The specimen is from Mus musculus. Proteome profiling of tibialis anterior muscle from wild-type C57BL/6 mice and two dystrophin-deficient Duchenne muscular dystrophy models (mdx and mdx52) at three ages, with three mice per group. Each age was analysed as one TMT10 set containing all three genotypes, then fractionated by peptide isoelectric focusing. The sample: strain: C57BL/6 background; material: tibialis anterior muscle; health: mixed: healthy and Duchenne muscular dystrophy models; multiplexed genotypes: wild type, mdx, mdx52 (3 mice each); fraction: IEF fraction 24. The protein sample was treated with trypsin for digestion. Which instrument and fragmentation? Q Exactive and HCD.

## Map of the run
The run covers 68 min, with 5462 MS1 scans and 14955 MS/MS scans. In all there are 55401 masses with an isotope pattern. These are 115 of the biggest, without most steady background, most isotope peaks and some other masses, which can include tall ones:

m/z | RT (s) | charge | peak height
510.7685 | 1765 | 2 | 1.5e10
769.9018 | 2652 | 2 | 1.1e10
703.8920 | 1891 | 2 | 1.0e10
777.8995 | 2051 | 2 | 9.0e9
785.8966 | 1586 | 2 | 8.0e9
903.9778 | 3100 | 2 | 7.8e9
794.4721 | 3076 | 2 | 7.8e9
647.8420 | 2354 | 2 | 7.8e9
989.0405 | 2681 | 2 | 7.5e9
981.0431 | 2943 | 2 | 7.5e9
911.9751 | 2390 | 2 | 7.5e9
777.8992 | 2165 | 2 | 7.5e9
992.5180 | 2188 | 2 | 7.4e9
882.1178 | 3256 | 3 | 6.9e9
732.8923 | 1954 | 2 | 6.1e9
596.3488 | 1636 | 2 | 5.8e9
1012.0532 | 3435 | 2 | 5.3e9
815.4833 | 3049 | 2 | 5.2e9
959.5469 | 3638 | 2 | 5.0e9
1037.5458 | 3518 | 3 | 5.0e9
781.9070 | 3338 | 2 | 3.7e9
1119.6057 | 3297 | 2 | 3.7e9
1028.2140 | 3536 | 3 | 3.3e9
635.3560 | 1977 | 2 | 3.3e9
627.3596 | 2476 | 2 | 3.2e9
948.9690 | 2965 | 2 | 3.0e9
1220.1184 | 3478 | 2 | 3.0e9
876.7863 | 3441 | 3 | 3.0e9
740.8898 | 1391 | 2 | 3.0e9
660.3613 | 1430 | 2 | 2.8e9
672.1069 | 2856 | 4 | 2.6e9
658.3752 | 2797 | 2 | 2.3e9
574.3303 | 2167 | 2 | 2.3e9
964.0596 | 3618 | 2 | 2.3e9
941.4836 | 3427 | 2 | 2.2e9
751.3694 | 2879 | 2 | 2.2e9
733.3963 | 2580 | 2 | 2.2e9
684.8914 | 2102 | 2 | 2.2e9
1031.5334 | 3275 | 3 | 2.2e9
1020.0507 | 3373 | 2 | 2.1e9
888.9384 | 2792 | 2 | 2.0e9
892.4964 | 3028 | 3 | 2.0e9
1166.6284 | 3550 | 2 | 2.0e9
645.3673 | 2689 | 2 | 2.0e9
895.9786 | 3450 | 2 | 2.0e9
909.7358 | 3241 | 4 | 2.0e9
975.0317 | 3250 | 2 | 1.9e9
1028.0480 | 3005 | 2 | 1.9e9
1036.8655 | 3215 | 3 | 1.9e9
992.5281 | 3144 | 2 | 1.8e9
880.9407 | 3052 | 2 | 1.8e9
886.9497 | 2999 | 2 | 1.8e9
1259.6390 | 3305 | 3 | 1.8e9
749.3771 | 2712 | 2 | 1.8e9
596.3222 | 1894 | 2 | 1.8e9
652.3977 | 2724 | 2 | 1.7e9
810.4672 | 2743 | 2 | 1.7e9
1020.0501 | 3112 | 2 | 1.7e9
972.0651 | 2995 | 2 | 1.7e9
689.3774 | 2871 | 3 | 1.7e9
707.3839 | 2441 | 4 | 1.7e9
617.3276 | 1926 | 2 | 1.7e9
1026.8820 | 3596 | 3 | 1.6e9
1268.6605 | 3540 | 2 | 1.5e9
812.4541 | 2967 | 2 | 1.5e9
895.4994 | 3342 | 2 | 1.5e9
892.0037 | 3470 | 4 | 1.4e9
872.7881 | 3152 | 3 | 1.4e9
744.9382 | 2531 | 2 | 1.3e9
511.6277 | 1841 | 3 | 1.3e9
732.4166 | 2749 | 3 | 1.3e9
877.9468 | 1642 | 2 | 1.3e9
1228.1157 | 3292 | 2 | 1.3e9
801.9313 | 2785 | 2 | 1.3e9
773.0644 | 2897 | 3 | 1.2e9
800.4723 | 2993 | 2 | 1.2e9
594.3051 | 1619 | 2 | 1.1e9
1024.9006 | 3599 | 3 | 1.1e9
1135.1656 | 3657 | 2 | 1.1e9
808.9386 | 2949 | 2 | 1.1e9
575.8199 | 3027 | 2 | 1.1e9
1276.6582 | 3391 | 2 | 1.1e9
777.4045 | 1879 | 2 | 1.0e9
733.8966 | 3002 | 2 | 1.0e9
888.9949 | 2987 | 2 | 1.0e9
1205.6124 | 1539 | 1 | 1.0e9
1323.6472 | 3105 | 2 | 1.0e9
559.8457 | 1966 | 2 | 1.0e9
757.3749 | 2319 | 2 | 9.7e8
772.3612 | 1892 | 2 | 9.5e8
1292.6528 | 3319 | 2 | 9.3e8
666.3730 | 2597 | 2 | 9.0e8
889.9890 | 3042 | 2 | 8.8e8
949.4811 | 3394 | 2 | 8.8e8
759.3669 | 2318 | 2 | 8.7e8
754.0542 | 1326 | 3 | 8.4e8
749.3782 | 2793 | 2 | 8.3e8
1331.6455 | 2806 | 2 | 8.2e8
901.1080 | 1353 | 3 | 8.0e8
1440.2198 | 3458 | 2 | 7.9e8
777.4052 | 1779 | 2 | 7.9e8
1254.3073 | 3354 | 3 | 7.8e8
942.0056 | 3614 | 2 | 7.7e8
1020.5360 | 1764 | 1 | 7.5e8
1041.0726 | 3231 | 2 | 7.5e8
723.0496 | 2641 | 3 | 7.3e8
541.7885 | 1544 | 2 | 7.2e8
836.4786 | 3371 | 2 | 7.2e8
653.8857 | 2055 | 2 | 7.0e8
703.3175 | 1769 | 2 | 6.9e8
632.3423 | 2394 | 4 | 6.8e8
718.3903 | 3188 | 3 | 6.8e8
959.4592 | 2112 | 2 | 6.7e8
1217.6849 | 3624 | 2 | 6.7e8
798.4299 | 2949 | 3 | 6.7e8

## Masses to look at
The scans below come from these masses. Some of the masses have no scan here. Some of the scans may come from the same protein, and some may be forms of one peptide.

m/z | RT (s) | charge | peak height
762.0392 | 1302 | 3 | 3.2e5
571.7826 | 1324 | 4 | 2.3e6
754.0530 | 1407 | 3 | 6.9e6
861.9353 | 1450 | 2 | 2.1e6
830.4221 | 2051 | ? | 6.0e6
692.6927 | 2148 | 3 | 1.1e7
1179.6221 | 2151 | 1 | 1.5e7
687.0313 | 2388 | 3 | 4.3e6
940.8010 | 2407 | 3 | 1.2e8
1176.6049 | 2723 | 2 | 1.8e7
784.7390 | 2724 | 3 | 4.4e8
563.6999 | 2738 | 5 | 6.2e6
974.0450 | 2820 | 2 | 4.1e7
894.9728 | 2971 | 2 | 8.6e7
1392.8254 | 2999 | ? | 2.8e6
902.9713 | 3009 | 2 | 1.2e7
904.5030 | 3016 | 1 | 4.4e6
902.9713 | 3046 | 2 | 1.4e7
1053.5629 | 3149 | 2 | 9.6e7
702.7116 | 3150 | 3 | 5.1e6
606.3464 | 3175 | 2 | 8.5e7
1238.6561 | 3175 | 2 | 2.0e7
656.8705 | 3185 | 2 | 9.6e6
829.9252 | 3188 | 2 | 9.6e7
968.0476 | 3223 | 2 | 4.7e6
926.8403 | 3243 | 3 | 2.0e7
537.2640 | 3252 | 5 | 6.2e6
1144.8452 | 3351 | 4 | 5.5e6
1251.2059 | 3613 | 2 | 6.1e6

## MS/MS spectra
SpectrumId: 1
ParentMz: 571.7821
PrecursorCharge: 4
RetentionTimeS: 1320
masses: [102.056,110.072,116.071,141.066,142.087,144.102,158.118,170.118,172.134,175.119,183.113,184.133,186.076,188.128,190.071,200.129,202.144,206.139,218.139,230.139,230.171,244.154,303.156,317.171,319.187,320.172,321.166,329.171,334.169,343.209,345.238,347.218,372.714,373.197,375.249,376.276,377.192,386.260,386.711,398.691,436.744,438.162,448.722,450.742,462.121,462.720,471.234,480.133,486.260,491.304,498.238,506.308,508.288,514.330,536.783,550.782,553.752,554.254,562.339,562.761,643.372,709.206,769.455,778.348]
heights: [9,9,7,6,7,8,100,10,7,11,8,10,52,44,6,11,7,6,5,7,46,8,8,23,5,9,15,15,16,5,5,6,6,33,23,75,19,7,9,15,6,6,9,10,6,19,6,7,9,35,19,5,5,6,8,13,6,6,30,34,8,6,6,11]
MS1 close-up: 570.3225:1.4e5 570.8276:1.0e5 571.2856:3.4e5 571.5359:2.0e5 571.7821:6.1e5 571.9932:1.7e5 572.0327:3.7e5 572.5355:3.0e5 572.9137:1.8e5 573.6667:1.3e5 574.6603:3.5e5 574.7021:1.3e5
Likeliest peptide: (tmt)-QREEQAEPDGTEVADK(tmt) plus an aluminium ion in place of three protons (+23.958 Da), site not determined, strong
Assigned peaks: y1 376.276; tag ion 230.171; y2 491.304; b7(2+) 562.761; y3 562.339; b6(2+) 498.238; b5(2+) 462.720; b4(2+) 398.691; imm. E 102.056; b3 643.372; b2 514.330; b7-H2O(2+) isotope 554.254; b7-H2O(2+) 553.752

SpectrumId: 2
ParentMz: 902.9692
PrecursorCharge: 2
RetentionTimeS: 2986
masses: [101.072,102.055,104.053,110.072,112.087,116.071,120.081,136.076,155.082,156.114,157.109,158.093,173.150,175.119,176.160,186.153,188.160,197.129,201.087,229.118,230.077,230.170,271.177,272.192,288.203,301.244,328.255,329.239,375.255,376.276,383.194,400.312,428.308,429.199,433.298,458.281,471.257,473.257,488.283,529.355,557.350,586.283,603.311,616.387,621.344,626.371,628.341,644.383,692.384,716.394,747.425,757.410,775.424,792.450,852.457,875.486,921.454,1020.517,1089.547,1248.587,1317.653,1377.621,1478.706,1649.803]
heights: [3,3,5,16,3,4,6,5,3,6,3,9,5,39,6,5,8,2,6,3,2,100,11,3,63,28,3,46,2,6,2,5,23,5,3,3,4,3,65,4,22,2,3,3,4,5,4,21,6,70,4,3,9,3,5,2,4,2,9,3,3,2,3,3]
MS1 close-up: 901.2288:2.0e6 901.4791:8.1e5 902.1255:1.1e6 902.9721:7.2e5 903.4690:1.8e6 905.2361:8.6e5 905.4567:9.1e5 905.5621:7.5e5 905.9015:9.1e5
Likeliest peptide: (tmt)-VVESM(ox)QS(-h2o)TLDAEIR, weak / (tmt)-VVESM(ox)QST(-h2o)LDAEIR, very weak
The fragments leave the site open.
Assigned peaks, assuming the first: tag ion 230.170; y6 716.394; y4 488.283; y2 288.203; b1 329.239; y1 175.119; a1 301.244; b2 428.308; b3 557.350; b4 644.383; y2-NH3 271.177; y1-NH3 158.093; b8 1089.547; int(AE) 201.087; int(LDAE) 429.199; a2 400.312; b4-H2O 626.371; imm. M 104.053; a3 529.355; y4-NH3 471.257; int(VE) 229.118; imm. Q 101.072; a4 616.387; y1-H2O 157.109; imm. E 102.055; y11 1248.587; imm. R-NH3 112.087; b10 1317.653; y5 603.311; y12 1377.621; y5-NH3 586.283

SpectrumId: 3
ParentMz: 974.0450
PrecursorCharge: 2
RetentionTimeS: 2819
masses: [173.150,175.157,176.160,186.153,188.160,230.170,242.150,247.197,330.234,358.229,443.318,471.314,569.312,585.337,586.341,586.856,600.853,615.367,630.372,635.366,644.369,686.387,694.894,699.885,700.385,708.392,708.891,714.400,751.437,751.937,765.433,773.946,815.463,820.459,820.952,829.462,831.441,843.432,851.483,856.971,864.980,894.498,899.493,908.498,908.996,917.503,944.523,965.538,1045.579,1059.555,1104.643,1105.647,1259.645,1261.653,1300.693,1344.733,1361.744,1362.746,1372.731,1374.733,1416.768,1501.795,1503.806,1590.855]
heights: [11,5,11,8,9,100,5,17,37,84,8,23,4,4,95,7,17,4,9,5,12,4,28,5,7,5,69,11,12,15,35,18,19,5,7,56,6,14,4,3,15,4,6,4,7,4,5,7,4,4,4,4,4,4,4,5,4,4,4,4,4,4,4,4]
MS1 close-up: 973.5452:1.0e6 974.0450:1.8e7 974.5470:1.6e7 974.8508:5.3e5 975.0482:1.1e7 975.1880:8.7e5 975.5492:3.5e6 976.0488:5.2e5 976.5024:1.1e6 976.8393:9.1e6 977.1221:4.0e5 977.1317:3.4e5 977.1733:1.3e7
Likeliest peptide: (tmt)-QIDQEK(tmt)SELQASL, very strong
Assigned peaks: tag ion 230.170; b3 586.341; b1 358.229; b8(2+) 708.891; b10(2+) 829.462; a1 330.234; b9(2+) 765.433; b2 471.314; b6(2+) 600.853; b11(2+) 864.980; b7(2+) 644.369; b4 714.400; a2 443.318; prec-NH3(2+) 965.538; b10-NH3(2+) 820.952; b12(2+) isotope 908.996; b8-H2O(2+) isotope 700.385; b12-H2O(2+) 899.493; int(LQ) 242.150; b7-H2O(2+) 635.366; y10-NH3 1344.733; b8-H2O(2+) 699.885; b10-H2O(2+) 820.459; b12(2+) 908.498; b8 1416.768; y10 isotope 1362.746; y10 1361.744; int(QEK(tmt)) 615.367; y8 isotope 1105.647; y8 1104.643; b3-NH3 569.312

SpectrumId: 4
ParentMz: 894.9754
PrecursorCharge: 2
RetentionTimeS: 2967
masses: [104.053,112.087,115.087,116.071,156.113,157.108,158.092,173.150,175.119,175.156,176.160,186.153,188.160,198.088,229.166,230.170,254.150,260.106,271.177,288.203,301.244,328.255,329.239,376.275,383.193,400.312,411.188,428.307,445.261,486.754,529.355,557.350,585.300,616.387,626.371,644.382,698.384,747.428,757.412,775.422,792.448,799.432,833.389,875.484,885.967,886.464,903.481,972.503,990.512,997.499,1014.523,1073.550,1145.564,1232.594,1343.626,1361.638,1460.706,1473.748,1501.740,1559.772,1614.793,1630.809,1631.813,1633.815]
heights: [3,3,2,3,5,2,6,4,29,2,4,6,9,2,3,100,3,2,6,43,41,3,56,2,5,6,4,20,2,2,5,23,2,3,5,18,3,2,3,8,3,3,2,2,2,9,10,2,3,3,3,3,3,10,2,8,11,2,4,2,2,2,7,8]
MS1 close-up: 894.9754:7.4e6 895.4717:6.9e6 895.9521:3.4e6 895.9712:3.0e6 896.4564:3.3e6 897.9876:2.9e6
Likeliest peptide: (tmt)-VVESMQSTLD(-h2o)AEIR, moderate / (tmt)-VVESMQSTLDAE(-h2o)IR, very weak
The fragments leave the site open.
Assigned peaks, assuming the first: tag ion 230.170; b1 329.239; y2 288.203; a1 301.244; y1 175.119; b3 557.350; b2 428.307; b4 644.382; y13 1460.706; y11 1232.594; b6 903.481; y8 886.464; b5 775.422; y12 1361.638; y1-NH3 158.092; y2-NH3 271.177; a2 400.312; a3 529.355; int(TLD(-h2o)A) 383.193; b4-H2O 626.371; int(LD(-h2o)AE) 411.188; b12 1501.740; y10 1145.564; y9 1014.523; b7 990.512; imm. M 104.053; b5-H2O 757.412; b8-H2O 1073.550; y6 698.384; y7 799.432; a4 616.387; y9-NH3 997.499; imm. R-NH3 112.087; a5 747.428; y12-H2O 1343.626; y5 585.300; prec-H2O(2+) 885.967; y1-H2O 157.108; a6 875.484; b7-H2O 972.503; int(MQ) 260.106; a12 1473.748

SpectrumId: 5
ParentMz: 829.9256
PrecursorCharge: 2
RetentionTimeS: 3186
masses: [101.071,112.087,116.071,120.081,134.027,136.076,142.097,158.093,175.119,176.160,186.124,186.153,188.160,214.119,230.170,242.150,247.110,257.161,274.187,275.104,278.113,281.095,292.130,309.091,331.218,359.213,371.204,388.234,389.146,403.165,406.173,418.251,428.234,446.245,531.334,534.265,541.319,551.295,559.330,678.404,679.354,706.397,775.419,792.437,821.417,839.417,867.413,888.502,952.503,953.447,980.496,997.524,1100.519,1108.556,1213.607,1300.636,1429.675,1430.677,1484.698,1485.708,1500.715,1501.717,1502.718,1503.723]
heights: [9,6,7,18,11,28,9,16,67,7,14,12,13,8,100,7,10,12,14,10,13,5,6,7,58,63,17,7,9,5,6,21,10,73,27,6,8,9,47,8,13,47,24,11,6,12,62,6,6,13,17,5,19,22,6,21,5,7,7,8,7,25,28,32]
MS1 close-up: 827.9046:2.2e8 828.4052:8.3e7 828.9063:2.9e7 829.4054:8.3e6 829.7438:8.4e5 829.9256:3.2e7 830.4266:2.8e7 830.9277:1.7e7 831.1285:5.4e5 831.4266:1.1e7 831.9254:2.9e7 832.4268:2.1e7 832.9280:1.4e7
Likeliest peptide: no reliable match

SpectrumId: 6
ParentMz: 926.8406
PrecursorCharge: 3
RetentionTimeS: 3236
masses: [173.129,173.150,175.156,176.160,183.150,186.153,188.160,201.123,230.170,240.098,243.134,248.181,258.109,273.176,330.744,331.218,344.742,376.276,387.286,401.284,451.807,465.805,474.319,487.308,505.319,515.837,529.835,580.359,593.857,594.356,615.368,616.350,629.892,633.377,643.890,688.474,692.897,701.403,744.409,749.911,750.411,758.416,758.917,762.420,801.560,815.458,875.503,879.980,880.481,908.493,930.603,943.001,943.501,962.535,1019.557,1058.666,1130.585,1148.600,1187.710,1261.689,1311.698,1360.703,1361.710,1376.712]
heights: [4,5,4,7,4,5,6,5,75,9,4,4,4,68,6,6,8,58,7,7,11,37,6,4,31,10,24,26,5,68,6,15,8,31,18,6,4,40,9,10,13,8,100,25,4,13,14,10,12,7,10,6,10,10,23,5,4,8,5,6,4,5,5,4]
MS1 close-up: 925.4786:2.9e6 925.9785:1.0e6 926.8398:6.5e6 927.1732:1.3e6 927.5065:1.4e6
Likeliest peptide: (tmt)-TK(tmt)LEQQ(deam)VDDLEGSLEQEK(tmt) selected as M+1, strong
Assigned peaks: b9(2+) 758.917; tag ion 230.170; b6(2+) 594.356; y1 376.276; b8(2+) 701.403; b4(2+) 465.805; y3 633.377; y2 505.319; y4 762.420; b5(2+) 529.835; y7 1019.557; b7(2+) 643.890; y3-NH3 616.350; y5 875.503; b10(2+) 815.458; b9-NH3(2+) 750.411; b11(2+) isotope 880.481; b9-H2O(2+) 749.911; b4 930.603; b11(2+) 879.980; y6 962.535; b13-NH3(2+) 943.501; y4-H2O 744.409; int(EQ-H2O) 240.098; b2(2+) 344.742; y8 1148.600; b12(2+) 908.493; b3(2+) 401.284; b13-H2O(2+) 943.001; b2 688.474; y3-H2O 615.368; y9 1261.689; b1 331.218; b6 1187.710; int(SL) 201.123; b5 1058.666; y2-H2O 487.308; b8-NH3(2+) 692.897; b3 801.560; int(EQ) 258.109; int(LE) 243.134; y8-H2O 1130.585; int(SL-CO) 173.129; y10 1376.712

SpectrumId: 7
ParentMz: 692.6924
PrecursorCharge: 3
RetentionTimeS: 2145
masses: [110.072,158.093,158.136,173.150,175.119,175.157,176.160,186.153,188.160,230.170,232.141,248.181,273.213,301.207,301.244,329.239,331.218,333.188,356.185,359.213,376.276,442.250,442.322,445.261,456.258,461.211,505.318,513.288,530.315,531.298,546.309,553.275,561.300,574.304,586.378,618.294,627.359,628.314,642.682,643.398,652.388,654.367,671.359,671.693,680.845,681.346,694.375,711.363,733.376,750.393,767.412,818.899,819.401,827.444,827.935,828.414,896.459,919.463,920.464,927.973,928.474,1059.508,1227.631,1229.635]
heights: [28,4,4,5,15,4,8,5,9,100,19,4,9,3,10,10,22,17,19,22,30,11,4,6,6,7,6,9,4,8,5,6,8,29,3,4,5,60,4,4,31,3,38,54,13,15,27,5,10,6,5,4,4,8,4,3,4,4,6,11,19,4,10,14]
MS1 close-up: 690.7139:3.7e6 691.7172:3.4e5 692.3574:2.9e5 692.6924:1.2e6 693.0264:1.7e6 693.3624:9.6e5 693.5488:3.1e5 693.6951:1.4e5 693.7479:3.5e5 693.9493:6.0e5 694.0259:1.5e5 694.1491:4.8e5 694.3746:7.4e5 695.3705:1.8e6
Likeliest peptide: (tmt)-EM(ox)AN(deam)MK(tmt)EDFEK(tmt), weak / (tmt)-EMAN(deam)M(ox)K(tmt)EDFEK(tmt), weak
The fragments leave the site open.
Assigned peaks, assuming the first: tag ion 230.170; b4-CH4SO 628.314; prec-CH4SO(3+) isotope 671.693; prec-CH4SO(3+) 671.359; y3 652.388; y1 376.276; b1 359.213; a1 331.218; b2-CH4SO 442.250; b3-CH4SO 513.288; y8(2+) 750.393; y2 505.318; y4 767.412; y6(2+) 627.359; y5 896.459

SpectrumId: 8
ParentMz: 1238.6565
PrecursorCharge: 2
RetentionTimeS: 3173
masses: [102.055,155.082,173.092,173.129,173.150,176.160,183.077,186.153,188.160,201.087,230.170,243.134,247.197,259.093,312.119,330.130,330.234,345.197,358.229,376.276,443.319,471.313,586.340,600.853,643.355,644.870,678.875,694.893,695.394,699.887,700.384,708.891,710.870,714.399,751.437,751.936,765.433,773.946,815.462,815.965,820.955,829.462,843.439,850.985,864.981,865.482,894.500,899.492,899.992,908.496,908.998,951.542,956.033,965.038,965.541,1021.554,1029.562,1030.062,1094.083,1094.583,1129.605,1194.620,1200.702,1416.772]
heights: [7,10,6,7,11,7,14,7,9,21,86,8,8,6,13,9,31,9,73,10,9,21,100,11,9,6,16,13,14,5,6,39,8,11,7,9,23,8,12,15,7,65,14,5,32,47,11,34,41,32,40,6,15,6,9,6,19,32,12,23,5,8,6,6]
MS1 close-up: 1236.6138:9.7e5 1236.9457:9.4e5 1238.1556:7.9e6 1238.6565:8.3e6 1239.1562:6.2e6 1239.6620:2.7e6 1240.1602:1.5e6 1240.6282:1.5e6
Against scan 3, the neutral mass is about 529.22 Da heavier. The peaks in common include scan 3's b2, b3, b4, b8, b9(2+), b10(2+), b11(2+) and b12(2+).
Likeliest peptide: (tmt)-QIDQEK(tmt)SELQASLEEAEA, strong
Assigned peaks: b3 586.340; tag ion 230.170; b1 358.229; b10(2+) 829.462; b11(2+) isotope 865.482; b12-H2O(2+) isotope 899.992; b12(2+) isotope 908.998; b12-H2O(2+) 899.492; b12(2+) 908.496; b11(2+) 864.981; b14(2+) isotope 1030.062; a1 330.234; b9(2+) 765.433; b15(2+) isotope 1094.583; y2-H2O 201.087; b2 471.313; b14(2+) 1029.562; b13-H2O(2+) 956.033; b5 843.439; int(EEA-H2O) 312.119; b15(2+) 1094.083; b4 714.399; int(EEA) 330.130; a2 443.319; b13(2+) isotope 965.541; int(EL) 243.134; b10-NH3(2+) 820.955; imm. E 102.055; b8 1416.772; b13(2+) 965.038; b6 1200.702; int(EE) 259.093; b16(2+) 1129.605

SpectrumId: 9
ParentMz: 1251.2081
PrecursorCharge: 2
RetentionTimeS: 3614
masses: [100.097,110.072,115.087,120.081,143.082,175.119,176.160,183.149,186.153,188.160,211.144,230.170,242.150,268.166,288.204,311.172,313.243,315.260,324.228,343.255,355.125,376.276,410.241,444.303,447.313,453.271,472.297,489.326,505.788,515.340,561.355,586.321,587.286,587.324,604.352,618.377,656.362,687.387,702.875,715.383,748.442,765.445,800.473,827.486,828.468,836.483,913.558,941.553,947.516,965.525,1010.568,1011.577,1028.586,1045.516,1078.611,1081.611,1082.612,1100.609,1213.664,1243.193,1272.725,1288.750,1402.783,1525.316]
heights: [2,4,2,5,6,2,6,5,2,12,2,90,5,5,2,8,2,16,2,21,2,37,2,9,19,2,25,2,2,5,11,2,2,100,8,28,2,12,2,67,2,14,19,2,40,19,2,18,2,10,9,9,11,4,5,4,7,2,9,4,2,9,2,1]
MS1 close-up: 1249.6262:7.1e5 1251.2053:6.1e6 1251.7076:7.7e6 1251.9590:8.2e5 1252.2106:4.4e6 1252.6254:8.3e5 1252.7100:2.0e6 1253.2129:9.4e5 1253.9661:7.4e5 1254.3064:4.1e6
Likeliest peptide: (tmt)-LEDQIISANPLLEAFGNAK(tmt), very strong
Assigned peaks: b3 587.324; tag ion 230.170; b4 715.383; b5 828.468; y1 376.276; y4 618.377; b2 472.297; b1 343.255; y6 836.483; y2 447.313; a5 800.473; b6 941.553; a1 315.260; y5 765.445; a4 687.387; y3 561.355; b7 1028.586; y7 965.525; b7-H2O isotope 1011.577; y10 1288.750; b9 1213.664; a2 444.303; b7-H2O 1010.568; imm. F 120.081; int(PL-CO) 183.149; y8 1078.611; int(QI) 242.150; b8-H2O 1081.611; int(PL) 211.144; y11 1402.783; int(PLLE) 453.271; int(PLL) 324.228; a6 913.558; y7-H2O 947.516

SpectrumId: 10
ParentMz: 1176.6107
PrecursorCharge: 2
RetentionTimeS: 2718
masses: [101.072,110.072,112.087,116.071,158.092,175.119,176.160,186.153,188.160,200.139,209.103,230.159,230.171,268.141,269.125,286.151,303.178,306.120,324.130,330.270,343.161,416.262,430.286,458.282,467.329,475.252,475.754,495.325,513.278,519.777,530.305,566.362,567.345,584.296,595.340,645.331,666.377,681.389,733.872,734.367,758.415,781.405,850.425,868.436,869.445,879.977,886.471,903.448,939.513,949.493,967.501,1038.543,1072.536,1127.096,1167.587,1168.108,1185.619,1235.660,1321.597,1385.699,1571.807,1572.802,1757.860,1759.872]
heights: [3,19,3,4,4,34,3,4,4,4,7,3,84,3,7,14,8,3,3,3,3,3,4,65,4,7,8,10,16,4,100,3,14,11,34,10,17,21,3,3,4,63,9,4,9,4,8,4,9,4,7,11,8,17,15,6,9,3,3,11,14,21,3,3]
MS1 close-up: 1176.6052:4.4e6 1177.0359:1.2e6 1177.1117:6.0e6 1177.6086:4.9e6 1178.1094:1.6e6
Likeliest peptide: (tmt)-K(succ)HADSVAELGEQIDNLQR, strong
Assigned peaks: y4 530.305; tag ion 230.171; b1 458.282; b4 781.405; y1 175.119; b2 595.340; y14 isotope 1572.802; imm. H 110.072; b3 666.377; y4-NH3 513.278; b8 1167.587; a2 567.345; y2-NH3 286.151; y14 1571.807; b7 1038.543; y12 1385.699; y5 645.331; y10 1185.619; y7-NH3 869.445; a6 939.513; b5-H2O 850.425; y2 303.178; y7 886.471; y9 1072.536; b6 967.501; int(HA) 209.103; b14-NH3(2+) 903.448; b5 868.436; b6-H2O 949.493; y1-NH3 158.092; y6 758.415; a1 430.286; imm. R-NH3 112.087; y3 416.262; imm. Q 101.072; y16 1757.860; int(IDN) 343.161; b11(2+) 733.872; int(HAD) 324.130

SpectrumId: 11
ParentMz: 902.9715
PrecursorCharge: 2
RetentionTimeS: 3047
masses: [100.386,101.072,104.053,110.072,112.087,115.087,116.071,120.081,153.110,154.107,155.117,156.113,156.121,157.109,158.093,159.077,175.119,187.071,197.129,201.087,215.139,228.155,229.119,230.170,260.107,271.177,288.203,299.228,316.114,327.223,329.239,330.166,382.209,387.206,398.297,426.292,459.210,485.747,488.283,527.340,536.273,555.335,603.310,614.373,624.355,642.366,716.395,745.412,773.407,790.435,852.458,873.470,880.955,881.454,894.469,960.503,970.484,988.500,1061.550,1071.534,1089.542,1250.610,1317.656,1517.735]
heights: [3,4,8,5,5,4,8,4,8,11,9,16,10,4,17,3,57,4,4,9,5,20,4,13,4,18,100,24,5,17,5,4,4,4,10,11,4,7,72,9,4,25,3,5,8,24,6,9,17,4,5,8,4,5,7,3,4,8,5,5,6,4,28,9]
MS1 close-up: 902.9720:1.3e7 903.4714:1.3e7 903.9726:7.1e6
Likeliest peptide: (tmt)-VVES(-h2o)M(ox)QSTLDAEIR, weak / (tmt)-VVE(-h2o)SM(ox)QSTLDAEIR, very weak
The fragments leave the site open.
Assigned peaks, assuming the first: y2 288.203; y4 488.283; y1 175.119; b10 1317.656; y2-NH3 271.177; y1-NH3 158.093; b5 773.407; tag ion 230.170; a5 745.412; b12 1517.735; int(AE) 201.087; b7 988.500; imm. M 104.053; y6 716.395; b8 1089.542; b8-H2O 1071.534; imm. R-NH3 112.087; b1 329.239; int(TL) 215.139; int(DAE) 316.114; a8 1061.550; b7-H2O 970.484; int(DA) 187.071; imm. Q 101.072; int(TLD) 330.166; int(TL-H2O) 197.129; int(VE) 229.119; y1-H2O 157.109; int(DA-CO) 159.077; y5 603.310; a7 960.503

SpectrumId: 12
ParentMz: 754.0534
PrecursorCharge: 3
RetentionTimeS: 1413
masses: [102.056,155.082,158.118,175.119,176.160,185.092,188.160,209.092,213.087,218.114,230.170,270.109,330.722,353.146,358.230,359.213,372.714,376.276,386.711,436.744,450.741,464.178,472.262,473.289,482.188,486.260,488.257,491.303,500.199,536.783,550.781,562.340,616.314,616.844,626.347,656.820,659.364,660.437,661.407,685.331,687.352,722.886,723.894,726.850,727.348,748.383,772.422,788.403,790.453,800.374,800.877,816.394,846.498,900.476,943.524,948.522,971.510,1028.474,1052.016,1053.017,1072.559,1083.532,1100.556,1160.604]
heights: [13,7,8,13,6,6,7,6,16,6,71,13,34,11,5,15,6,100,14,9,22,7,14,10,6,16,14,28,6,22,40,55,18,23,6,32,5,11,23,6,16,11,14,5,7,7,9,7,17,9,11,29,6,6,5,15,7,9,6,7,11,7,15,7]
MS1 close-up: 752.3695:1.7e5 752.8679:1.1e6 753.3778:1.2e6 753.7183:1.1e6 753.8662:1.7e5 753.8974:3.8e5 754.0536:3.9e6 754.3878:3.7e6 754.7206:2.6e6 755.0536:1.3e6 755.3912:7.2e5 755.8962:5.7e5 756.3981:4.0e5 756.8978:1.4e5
Against scan 1, the neutral mass is about 23.96 Da lighter. Shared peaks include that scan's y1, y2 and y3. Moved by the same mass, divided by the ion's charge: scan 1's b4(2+) to 386.711, b5(2+) to 450.741, b6(2+) to 486.260, b7(2+) to 550.781.
Likeliest peptide: (tmt)-QREEQAEPDGTEVADK(tmt), very strong
Assigned peaks: y1 376.276; tag ion 230.170; y3 562.340; b7(2+) 550.781; b9(2+) 656.820; y2 491.303; y4 661.407; b5(2+) 450.741; y5 790.453; int(PD) 213.087; b6(2+) 486.260; b7 1100.556; y7 948.522; b4(2+) 386.711; imm. E 102.056; int(PDG) 270.109; a7 1072.559; y13-NH3(2+) 800.877; y2-H2O 473.289; b12(2+) 800.374; b4 772.422; prec-NH3(3+) 748.383; b6 971.510; y9 1160.604; b11-NH3(2+) 727.348; b7-NH3 1083.532; b5 900.476; b10(2+) 685.331; b3-NH3 626.347; int(PDGTE) 500.199; int(PD-CO) 185.092; b1 358.230; b11-H2O(2+) 726.850

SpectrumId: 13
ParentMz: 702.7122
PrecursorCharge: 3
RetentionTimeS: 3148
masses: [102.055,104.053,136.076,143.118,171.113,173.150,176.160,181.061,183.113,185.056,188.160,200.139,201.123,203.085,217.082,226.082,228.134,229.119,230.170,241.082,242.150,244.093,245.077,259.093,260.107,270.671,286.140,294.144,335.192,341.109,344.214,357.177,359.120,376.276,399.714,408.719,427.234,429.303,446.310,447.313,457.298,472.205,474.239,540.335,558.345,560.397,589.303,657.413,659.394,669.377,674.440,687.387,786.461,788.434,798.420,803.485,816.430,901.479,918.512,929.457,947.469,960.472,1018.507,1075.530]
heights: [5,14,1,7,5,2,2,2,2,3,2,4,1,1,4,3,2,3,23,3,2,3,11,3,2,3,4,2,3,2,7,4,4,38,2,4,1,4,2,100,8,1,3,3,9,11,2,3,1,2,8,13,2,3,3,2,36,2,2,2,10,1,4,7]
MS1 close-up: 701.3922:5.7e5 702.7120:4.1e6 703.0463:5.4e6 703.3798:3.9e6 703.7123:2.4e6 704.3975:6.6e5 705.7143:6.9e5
Likeliest peptide: (tmt)-NLTEEMAGLDENIAK(tmt), very strong
Assigned peaks: y2 447.313; y1 376.276; b5 816.430; tag ion 230.170; imm. M 104.053; b4 687.387; y3 560.397; int(DE) 245.077; b6 947.469; b3 558.345; b2 457.298; y4 674.440; b8 1075.530; b1 344.214; int(GL-CO) 143.118; imm. E 102.055; int(GL) 171.113; int(GLD) 286.140; int(DE-CO) 217.082; int(DEN) 359.120; b7 1018.507; int(ENI) 357.177; a2 429.303; int(NI-CO) 200.139; int(LD) 229.119; int(EN-H2O) 226.082; b3-H2O 540.335; int(EN) 244.093; int(EE) 259.093; a5 788.434; y4-NH3 657.413; b5-H2O 798.420; int(EE-H2O) 241.082; int(DEN-H2O) 341.109; y6 918.512; y5 803.485; b6-H2O 929.457; int(AGL) 242.150; int(NI) 228.134; int(MAG) 260.107; b4-H2O 669.377; y6-NH3 901.479; y5-NH3 786.461; int(LD-CO) 201.123; int(MA) 203.085; a4 659.394; int(LDEN) 472.205

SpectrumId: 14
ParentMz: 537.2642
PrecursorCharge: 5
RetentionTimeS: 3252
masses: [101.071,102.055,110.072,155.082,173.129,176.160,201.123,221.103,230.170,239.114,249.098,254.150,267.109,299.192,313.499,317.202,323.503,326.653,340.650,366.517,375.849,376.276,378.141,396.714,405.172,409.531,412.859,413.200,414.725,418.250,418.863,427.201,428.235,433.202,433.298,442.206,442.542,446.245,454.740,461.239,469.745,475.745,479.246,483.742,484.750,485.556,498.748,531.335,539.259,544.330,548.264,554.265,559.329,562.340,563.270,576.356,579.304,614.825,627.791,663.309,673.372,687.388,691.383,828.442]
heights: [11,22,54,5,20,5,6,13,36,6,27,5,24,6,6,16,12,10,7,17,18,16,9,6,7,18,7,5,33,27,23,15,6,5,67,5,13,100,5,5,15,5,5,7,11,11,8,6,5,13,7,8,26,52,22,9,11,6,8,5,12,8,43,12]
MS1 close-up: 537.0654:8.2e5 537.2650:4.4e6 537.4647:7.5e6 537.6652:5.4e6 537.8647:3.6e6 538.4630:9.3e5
Likeliest peptide: (tmt)-SELQASLEEAEASLEHEEGK(tmt), carrying a potassium ion in place of a proton (+37.956 Da) at an undetermined site, strong
Assigned peaks: b2 446.245; y2 433.298; imm. H 110.072; y3 562.340; y4 691.383; tag ion 230.170; y5(2+) 414.725; a2 418.250; int(EH-H2O) 249.098; b3 559.329; int(EH) 267.109; imm. E 102.055; int(SL-CO) 173.129; b1 317.202; y1 376.276; y3-H2O 544.330; y5 828.442; y4-H2O 673.372; imm. Q 101.071; y8(2+) 579.304; b4 687.388; b2-H2O 428.235; int(EH-CO) 239.114; a3 531.335; y9(2+) 614.825; int(SL) 201.123; y6(2+) 479.246

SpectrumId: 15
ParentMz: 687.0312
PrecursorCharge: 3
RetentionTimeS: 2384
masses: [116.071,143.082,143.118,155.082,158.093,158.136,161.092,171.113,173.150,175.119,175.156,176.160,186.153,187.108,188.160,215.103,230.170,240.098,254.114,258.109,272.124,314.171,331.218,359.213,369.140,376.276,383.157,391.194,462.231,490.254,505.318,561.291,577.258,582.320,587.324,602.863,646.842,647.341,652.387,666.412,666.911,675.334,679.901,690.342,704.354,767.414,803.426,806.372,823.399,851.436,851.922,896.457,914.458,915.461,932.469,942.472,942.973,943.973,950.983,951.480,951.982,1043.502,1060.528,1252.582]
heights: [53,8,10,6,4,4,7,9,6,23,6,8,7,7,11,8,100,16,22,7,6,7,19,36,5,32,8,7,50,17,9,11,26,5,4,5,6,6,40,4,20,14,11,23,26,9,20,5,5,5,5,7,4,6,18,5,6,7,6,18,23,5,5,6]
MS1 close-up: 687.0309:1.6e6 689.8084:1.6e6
Likeliest peptide: (tmt)-EMANMK(tmt)EDFEK(tmt), very strong
Assigned peaks: tag ion 230.170; y3 652.387; b1 359.213; y1 376.276; b8(2+) 704.354; a1 331.218; b2 490.254; b4 675.334; b3 561.291; y4 767.414; y2 505.318; y5 896.457; a4 647.341; b7(2+) 646.842; b5 806.372; b6(2+) 582.320

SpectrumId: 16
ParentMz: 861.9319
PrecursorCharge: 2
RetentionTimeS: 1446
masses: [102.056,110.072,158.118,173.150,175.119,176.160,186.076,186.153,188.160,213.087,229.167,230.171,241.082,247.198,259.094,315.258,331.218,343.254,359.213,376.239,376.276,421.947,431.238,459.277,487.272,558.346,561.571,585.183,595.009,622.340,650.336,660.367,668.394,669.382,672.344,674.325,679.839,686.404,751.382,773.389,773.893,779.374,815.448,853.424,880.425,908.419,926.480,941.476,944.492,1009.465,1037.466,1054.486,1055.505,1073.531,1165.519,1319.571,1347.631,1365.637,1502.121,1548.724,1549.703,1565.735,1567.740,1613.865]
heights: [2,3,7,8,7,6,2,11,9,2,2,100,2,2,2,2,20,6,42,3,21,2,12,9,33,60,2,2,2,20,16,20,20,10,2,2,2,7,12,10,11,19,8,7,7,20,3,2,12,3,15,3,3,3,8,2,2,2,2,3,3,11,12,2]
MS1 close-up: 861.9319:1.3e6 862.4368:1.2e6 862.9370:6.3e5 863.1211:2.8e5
Likeliest peptide: (tmt)-EQYEEEQE(-h2o)AK(tmt), strong
Assigned peaks: tag ion 230.171; y3 558.346; b1 359.213; b2 487.272; y1 376.276; a1 331.218; b5 908.419; y4-H2O 668.394; a3 622.340; b4 779.374; b3 650.336; b6 1037.466; a4 751.382; y6 944.492; y4-NH3 669.382; a2 459.277; b7 1165.519; y5 815.448; prec-NH3(2+) 853.424; a5 880.425; y4 686.404; y7 1073.531; a6 1009.465; y6-H2O 926.480; int(EE-H2O) 241.082; y9-NH3 1347.631; imm. E 102.056; int(EE) 259.094

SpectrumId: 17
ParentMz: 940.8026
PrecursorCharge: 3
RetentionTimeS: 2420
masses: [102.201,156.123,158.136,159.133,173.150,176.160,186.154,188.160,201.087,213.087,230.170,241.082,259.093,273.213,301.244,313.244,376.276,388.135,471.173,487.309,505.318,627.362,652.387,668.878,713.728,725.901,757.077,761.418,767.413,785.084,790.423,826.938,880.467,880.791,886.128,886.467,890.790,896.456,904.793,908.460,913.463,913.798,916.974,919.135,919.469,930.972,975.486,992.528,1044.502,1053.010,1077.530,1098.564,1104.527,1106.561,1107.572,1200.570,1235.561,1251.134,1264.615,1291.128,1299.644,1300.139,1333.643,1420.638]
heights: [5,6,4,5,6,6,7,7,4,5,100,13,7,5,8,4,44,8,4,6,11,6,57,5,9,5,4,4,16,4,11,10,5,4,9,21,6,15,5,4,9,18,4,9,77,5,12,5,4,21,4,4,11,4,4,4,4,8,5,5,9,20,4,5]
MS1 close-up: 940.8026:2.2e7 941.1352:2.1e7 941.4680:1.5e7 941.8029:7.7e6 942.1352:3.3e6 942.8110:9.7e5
Against scan 15, this peptide measures about 761.31 Da heavier. The peaks in common include that scan's y1, y2, y3, y4 and y5.
Likeliest peptide: (tmt)-SAETEK(succ)EMANM(ox)K(tmt)EDFEK(tmt), moderate / (tmt)-SAETEK(succ)EM(ox)ANMK(tmt)EDFEK(tmt), very weak
The fragments leave the site open.
Assigned peaks, assuming the first: tag ion 230.170; prec-CH4SO(3+) 919.469; y3 652.387; y1 376.276; y4 767.413; y5 896.456; b6 975.486; b7 1104.527; y2 505.318; y6(2+) 627.362; y2-H2O 487.309; b10 1420.638; b8 1235.561

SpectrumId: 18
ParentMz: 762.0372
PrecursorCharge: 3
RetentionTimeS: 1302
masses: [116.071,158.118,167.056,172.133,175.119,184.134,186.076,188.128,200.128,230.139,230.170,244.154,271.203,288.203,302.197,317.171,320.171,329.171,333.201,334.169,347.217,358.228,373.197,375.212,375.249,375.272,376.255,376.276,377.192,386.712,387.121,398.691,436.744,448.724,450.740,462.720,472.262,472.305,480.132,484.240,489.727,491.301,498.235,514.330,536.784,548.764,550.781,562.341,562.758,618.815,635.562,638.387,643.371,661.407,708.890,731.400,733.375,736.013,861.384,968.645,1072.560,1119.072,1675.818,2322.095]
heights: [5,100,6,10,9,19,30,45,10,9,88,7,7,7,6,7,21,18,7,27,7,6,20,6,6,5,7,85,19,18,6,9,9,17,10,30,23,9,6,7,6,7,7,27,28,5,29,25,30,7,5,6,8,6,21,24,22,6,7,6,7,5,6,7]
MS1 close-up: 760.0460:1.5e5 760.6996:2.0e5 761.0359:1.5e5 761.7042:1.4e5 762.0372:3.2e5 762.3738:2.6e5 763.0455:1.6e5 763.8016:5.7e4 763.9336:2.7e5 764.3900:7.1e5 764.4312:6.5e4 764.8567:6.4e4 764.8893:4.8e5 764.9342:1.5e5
Same neutral mass as scan 1, at another charge and at about the same time. A modification may sit on another residue here, which would move the fragments between the two sites. The peaks in common include scan 1's b2, b4(2+), b5(2+), b6(2+), b7(2+), y1, y2 and y3.
Likeliest peptide: (tmt)-QREEQAEPDGTEVADK(tmt) with an aluminium ion in place of three protons (+23.958 Da); the site is not settled, strong
Assigned peaks: tag ion 230.170; y1 376.276; b7(2+) 562.758; b5(2+) 462.720; b3(2+) 334.169; b2 514.330; y3 562.341; b4(2+) 398.691; b6(2+) 498.235; y2 491.301; y4 661.407; b1 358.228; b6-NH3(2+) 489.727

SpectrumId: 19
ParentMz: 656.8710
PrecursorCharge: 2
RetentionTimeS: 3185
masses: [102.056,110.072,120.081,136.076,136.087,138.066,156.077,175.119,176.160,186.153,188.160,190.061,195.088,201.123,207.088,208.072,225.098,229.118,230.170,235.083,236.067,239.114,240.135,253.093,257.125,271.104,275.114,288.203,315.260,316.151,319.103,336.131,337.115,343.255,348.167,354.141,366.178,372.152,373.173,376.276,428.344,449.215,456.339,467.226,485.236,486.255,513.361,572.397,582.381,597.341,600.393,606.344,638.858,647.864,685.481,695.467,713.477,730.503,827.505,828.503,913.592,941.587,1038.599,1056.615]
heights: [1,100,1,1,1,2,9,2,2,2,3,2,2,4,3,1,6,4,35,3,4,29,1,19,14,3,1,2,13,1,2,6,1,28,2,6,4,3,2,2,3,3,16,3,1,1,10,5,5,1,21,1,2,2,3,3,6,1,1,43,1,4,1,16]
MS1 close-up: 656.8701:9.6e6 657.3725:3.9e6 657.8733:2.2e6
Likeliest peptide: (tmt)-LLGSIDIDHT, weak / (tmt)-LLGSLDIDHT, weak
The I/L forms fit the peaks equally well.
Assigned peaks, assuming the first: imm. H 110.072; b6 828.503; tag ion 230.170; y2-H2O 239.114; b1 343.255; b4 600.393; int(DH) 253.093; b8 1056.615; b2 456.339; y2 257.125; a1 315.260; b3 513.361; int(DH-CO) 225.098; y3-H2O 354.141; b5 713.477; b4-H2O 582.381; a4 572.397; int(ID) 229.118; int(IDH) 366.178; int(SI) 201.123; b7 941.587; a2 428.344; y3 372.152; a5 685.481; b5-H2O 695.467; y4-H2O 467.226; prec-H2O(2+) 647.864; int(GSID) 373.173; a7 913.592; y1-H2O 102.056; int(SID) 316.151; y4 485.236; b8-H2O 1038.599; b9(2+) 597.341

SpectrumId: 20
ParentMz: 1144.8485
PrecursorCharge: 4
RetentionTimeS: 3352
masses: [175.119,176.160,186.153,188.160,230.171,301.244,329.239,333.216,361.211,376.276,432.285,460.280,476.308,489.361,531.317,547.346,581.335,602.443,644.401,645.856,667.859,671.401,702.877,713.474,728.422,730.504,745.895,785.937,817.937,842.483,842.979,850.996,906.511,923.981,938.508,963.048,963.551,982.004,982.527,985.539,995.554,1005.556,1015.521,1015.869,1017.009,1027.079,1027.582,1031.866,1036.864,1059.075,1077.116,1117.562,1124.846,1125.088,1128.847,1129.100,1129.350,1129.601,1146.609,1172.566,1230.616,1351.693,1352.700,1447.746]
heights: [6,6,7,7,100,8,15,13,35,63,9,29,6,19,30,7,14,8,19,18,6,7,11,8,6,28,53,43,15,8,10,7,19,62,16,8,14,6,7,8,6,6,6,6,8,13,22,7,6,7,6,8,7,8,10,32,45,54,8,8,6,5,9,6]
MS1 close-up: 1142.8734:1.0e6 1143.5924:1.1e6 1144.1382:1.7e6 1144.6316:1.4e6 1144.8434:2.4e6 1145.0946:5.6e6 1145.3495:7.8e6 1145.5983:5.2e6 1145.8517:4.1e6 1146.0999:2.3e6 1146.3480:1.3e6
Likeliest peptide: (tmt)-MVALM(ox)QEK(tmt)NDLQLQVQAEADGLADAEERC(cam)DQLIK(tmt), very strong
Assigned peaks: tag ion 230.171; y1 376.276; y14(2+) 923.981; prec-CH4SO(4+) 3rd isotope 1129.601; y10(2+) 745.895; prec-CH4SO(4+) 2nd isotope 1129.350; b1 361.211; prec-CH4SO(4+) isotope 1129.100; b3 531.317; b2 460.280; y4 730.504; b4 644.401; y2 489.361; y8(2+) 645.856; b12(2+) 938.508; b10(2+) 817.937; y7(2+) 581.335; a1 333.216; prec-CH4SO(4+) 1128.847; a2 432.285; y4-NH3 713.474; y3 602.443; y16(2+) 1017.009; y19-NH3(2+) 1172.566; b14(2+) 1059.075; y6 1005.556; y20(2+) 1230.616

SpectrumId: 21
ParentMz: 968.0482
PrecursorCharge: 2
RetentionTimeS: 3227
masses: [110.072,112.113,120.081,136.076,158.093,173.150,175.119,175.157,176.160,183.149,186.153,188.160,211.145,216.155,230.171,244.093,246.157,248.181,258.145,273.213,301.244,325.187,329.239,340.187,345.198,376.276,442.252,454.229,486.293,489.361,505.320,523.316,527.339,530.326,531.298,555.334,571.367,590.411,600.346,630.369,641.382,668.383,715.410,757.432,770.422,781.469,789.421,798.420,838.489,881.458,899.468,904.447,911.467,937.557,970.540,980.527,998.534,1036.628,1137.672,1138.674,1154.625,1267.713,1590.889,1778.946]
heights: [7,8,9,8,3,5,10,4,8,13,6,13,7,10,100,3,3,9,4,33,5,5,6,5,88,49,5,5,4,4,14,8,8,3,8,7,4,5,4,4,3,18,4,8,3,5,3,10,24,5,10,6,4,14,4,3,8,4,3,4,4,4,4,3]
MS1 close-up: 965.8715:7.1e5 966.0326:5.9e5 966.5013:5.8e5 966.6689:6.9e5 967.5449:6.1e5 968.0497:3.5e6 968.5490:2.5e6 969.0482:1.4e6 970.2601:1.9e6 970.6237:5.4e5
Likeliest peptide: (tmt)-DPLNETVVGLYQ(deam)K(tmt), very strong
Assigned peaks: tag ion 230.171; b1 345.198; y1 376.276; y5 838.489; y3 668.383; y6 937.557; y2 505.320; int(PL-CO) 183.149; b6 899.468; b5 798.420; b7 998.534; a3 527.339; imm. Y 136.076; int(PL) 211.145; b3 555.334; y4 781.469; b6-H2O 881.458; b2 442.252; int(PLN) 325.187; int(PLNE) 454.229; a7 970.540; y12 1590.889; b10 1267.713; y8 isotope 1138.674; y7 1036.628; b9 1154.625; b7-H2O 980.527; a5 770.422; y8 1137.672; int(NE) 244.093

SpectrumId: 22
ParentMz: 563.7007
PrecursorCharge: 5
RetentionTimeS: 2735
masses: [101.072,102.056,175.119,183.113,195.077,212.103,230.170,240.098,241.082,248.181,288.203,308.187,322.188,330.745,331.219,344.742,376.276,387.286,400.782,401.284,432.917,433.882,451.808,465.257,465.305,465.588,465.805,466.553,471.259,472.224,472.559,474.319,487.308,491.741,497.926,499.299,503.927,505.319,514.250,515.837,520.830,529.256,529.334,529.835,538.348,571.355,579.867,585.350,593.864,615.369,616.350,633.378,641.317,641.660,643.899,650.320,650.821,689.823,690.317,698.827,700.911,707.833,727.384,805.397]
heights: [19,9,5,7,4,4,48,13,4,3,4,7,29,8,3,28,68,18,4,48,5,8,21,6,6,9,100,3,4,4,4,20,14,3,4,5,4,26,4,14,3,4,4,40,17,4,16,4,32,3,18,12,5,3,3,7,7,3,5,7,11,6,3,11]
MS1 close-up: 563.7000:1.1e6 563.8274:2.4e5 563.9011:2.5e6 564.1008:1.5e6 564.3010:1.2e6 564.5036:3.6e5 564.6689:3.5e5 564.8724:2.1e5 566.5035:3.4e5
Likeliest peptide: (tmt)-TK(tmt)LEQQVDDLEGSLEQEK(tmt) and a potassium ion in place of a proton (+37.956 Da), position not fixed by the fragments, strong
Assigned peaks: b4(2+) 465.805; y1 376.276; tag ion 230.170; b3(2+) 401.284; b5(2+) 529.835; b6(2+) 593.864; b2(2+) 344.742; y2 505.319; imm. Q 101.072; y3-NH3 616.350; y2-H2O 487.308; y3 633.378; b8(2+) 700.911; imm. E 102.056; y9(2+) isotope 650.821; y10-H2O(2+) 698.827; y3-H2O(2+) 308.187; y9(2+) 650.320; y10(2+) 707.833; y9-H2O(2+) 641.317; y7(2+) 529.256; b6-NH3(2+) 585.350; b1 331.219; b5-H2O(2+) 520.830; y3-H2O 615.369; y6-H2O(2+) 491.741

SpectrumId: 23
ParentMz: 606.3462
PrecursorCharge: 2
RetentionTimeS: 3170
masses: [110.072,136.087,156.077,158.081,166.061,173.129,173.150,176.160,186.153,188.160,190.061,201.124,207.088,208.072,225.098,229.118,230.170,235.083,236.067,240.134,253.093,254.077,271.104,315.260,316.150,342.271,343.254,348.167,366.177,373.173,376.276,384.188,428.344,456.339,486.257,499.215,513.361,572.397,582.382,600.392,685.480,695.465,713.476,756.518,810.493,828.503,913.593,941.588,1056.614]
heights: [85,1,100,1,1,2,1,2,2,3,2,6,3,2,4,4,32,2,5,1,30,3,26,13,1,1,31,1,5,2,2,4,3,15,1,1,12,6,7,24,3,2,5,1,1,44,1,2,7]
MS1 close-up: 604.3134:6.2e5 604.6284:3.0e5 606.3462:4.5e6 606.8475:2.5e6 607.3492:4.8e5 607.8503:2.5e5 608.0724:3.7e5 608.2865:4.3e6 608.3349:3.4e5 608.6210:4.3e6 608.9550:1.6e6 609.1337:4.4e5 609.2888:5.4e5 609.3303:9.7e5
Likeliest peptide: (tmt)-LLGSIDIDH, weak / (tmt)-LLGSLDIDH, weak
The I/L forms fit the peaks equally well.
Assigned peaks, assuming the first: y1 156.077; imm. H 110.072; b6 828.503; tag ion 230.170; b1 343.254; y2-H2O 253.093; y2 271.104; b4 600.392; b2 456.339; a1 315.260; b3 513.361; b4-H2O 582.382; b8 1056.614; a4 572.397; int(SI) 201.124; b5 713.476; y3-H2O 366.177; int(ID) 229.118; y3 384.188; a5 685.480; a2 428.344; b5-H2O 695.465; b7 941.588; int(SI-CO) 173.129; int(GSID) 373.173; y4 499.215; int(SID) 316.150; a7 913.593; b6-H2O 810.493

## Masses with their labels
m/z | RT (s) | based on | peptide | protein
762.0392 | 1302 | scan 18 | (tmt)-QREEQAEPDGTEVADK(tmt) with an aluminium ion in place of three protons (+23.958 Da); the site is not settled | Myh4 (or a close relative)
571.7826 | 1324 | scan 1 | (tmt)-QREEQAEPDGTEVADK(tmt) + an aluminium ion in place of three protons (+23.958 Da) (site open) | Myh4 (or a close relative)
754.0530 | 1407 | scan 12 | (tmt)-QREEQAEPDGTEVADK(tmt) | Myh4 (or a close relative)
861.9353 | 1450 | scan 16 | (tmt)-EQYEEEQE(-h2o)AK(tmt) | Myh4 (or a close relative)
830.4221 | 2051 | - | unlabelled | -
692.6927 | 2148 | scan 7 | (tmt)-EM(ox)AN(deam)MK(tmt)EDFEK(tmt) (site uncertain) | Myh4
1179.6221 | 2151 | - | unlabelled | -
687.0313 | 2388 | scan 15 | (tmt)-EMANMK(tmt)EDFEK(tmt) | Myh4
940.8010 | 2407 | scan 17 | (tmt)-SAETEK(succ)EMANM(ox)K(tmt)EDFEK(tmt) (site uncertain) | Myh4
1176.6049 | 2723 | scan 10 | (tmt)-K(succ)HADSVAELGEQIDNLQR | Myh4 (or a close relative)
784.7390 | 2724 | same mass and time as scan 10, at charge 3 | (tmt)-K(succ)HADSVAELGEQIDNLQR | Myh4 (or a close relative)
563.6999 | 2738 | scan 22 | (tmt)-TK(tmt)LEQQVDDLEGSLEQEK(tmt) and a potassium ion in place of a proton (+37.956 Da), position not fixed by the fragments | Myh4 (or a close relative)
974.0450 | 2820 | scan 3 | (tmt)-QIDQEK(tmt)SELQASL | Myh4
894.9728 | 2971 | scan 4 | (tmt)-VVESMQSTLD(-h2o)AEIR (site uncertain) | Myh4 (or a close relative)
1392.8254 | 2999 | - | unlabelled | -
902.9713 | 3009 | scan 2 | (tmt)-VVESM(ox)QS(-h2o)TLDAEIR (site uncertain) | Myh4 (or a close relative)
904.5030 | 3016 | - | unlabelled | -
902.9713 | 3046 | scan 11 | (tmt)-VVES(-h2o)M(ox)QSTLDAEIR (site uncertain) | Myh4 (or a close relative)
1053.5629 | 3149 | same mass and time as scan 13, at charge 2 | (tmt)-NLTEEMAGLDENIAK(tmt) | Myh4 (or a close relative)
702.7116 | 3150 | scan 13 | (tmt)-NLTEEMAGLDENIAK(tmt) | Myh4 (or a close relative)
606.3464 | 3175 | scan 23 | (tmt)-LLGSIDIDH (I or L uncertain) | Myh4 (or a close relative)
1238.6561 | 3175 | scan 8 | (tmt)-QIDQEK(tmt)SELQASLEEAEA | Myh4
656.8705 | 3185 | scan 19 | (tmt)-LLGSIDIDHT (I or L uncertain) | Myh4 (or a close relative)
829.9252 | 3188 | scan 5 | unlabelled | -
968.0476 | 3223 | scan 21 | (tmt)-DPLNETVVGLYQ(deam)K(tmt) | Myh4 (or a close relative)
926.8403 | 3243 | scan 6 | (tmt)-TK(tmt)LEQQ(deam)VDDLEGSLEQEK(tmt) selected as M+1 | Myh4 (or a close relative)
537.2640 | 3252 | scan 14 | (tmt)-SELQASLEEAEASLEHEEGK(tmt) with a potassium ion in place of a proton (+37.956 Da) (unlocalised) | Myh4
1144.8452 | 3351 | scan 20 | (tmt)-MVALM(ox)QEK(tmt)NDLQLQVQAEADGLADAEERC(cam)DQLIK(tmt) | Myh4
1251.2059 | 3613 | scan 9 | (tmt)-LEDQIISANPLLEAFGNAK(tmt) | Myh4 (or a close relative)

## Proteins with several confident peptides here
- Scans 1, 2, 3, 4, 6, 7, 8, 9, 10, 11, 12, 13, 14, 15, 16, 17, 18, 19, 20, 21, 22 and 23: 16 peptides of Myosin-4 (Myh4, Q5SX39). These scans cover residues 219-237, 371-386, 602-614, 749-758, 846-862, 881-914, 981-995, 1029-1046, 1199-1216, 1349-1358, 1536-1561 and 1597-1610 of its 1939 residues. 10 of the peptides could also come from a close relative.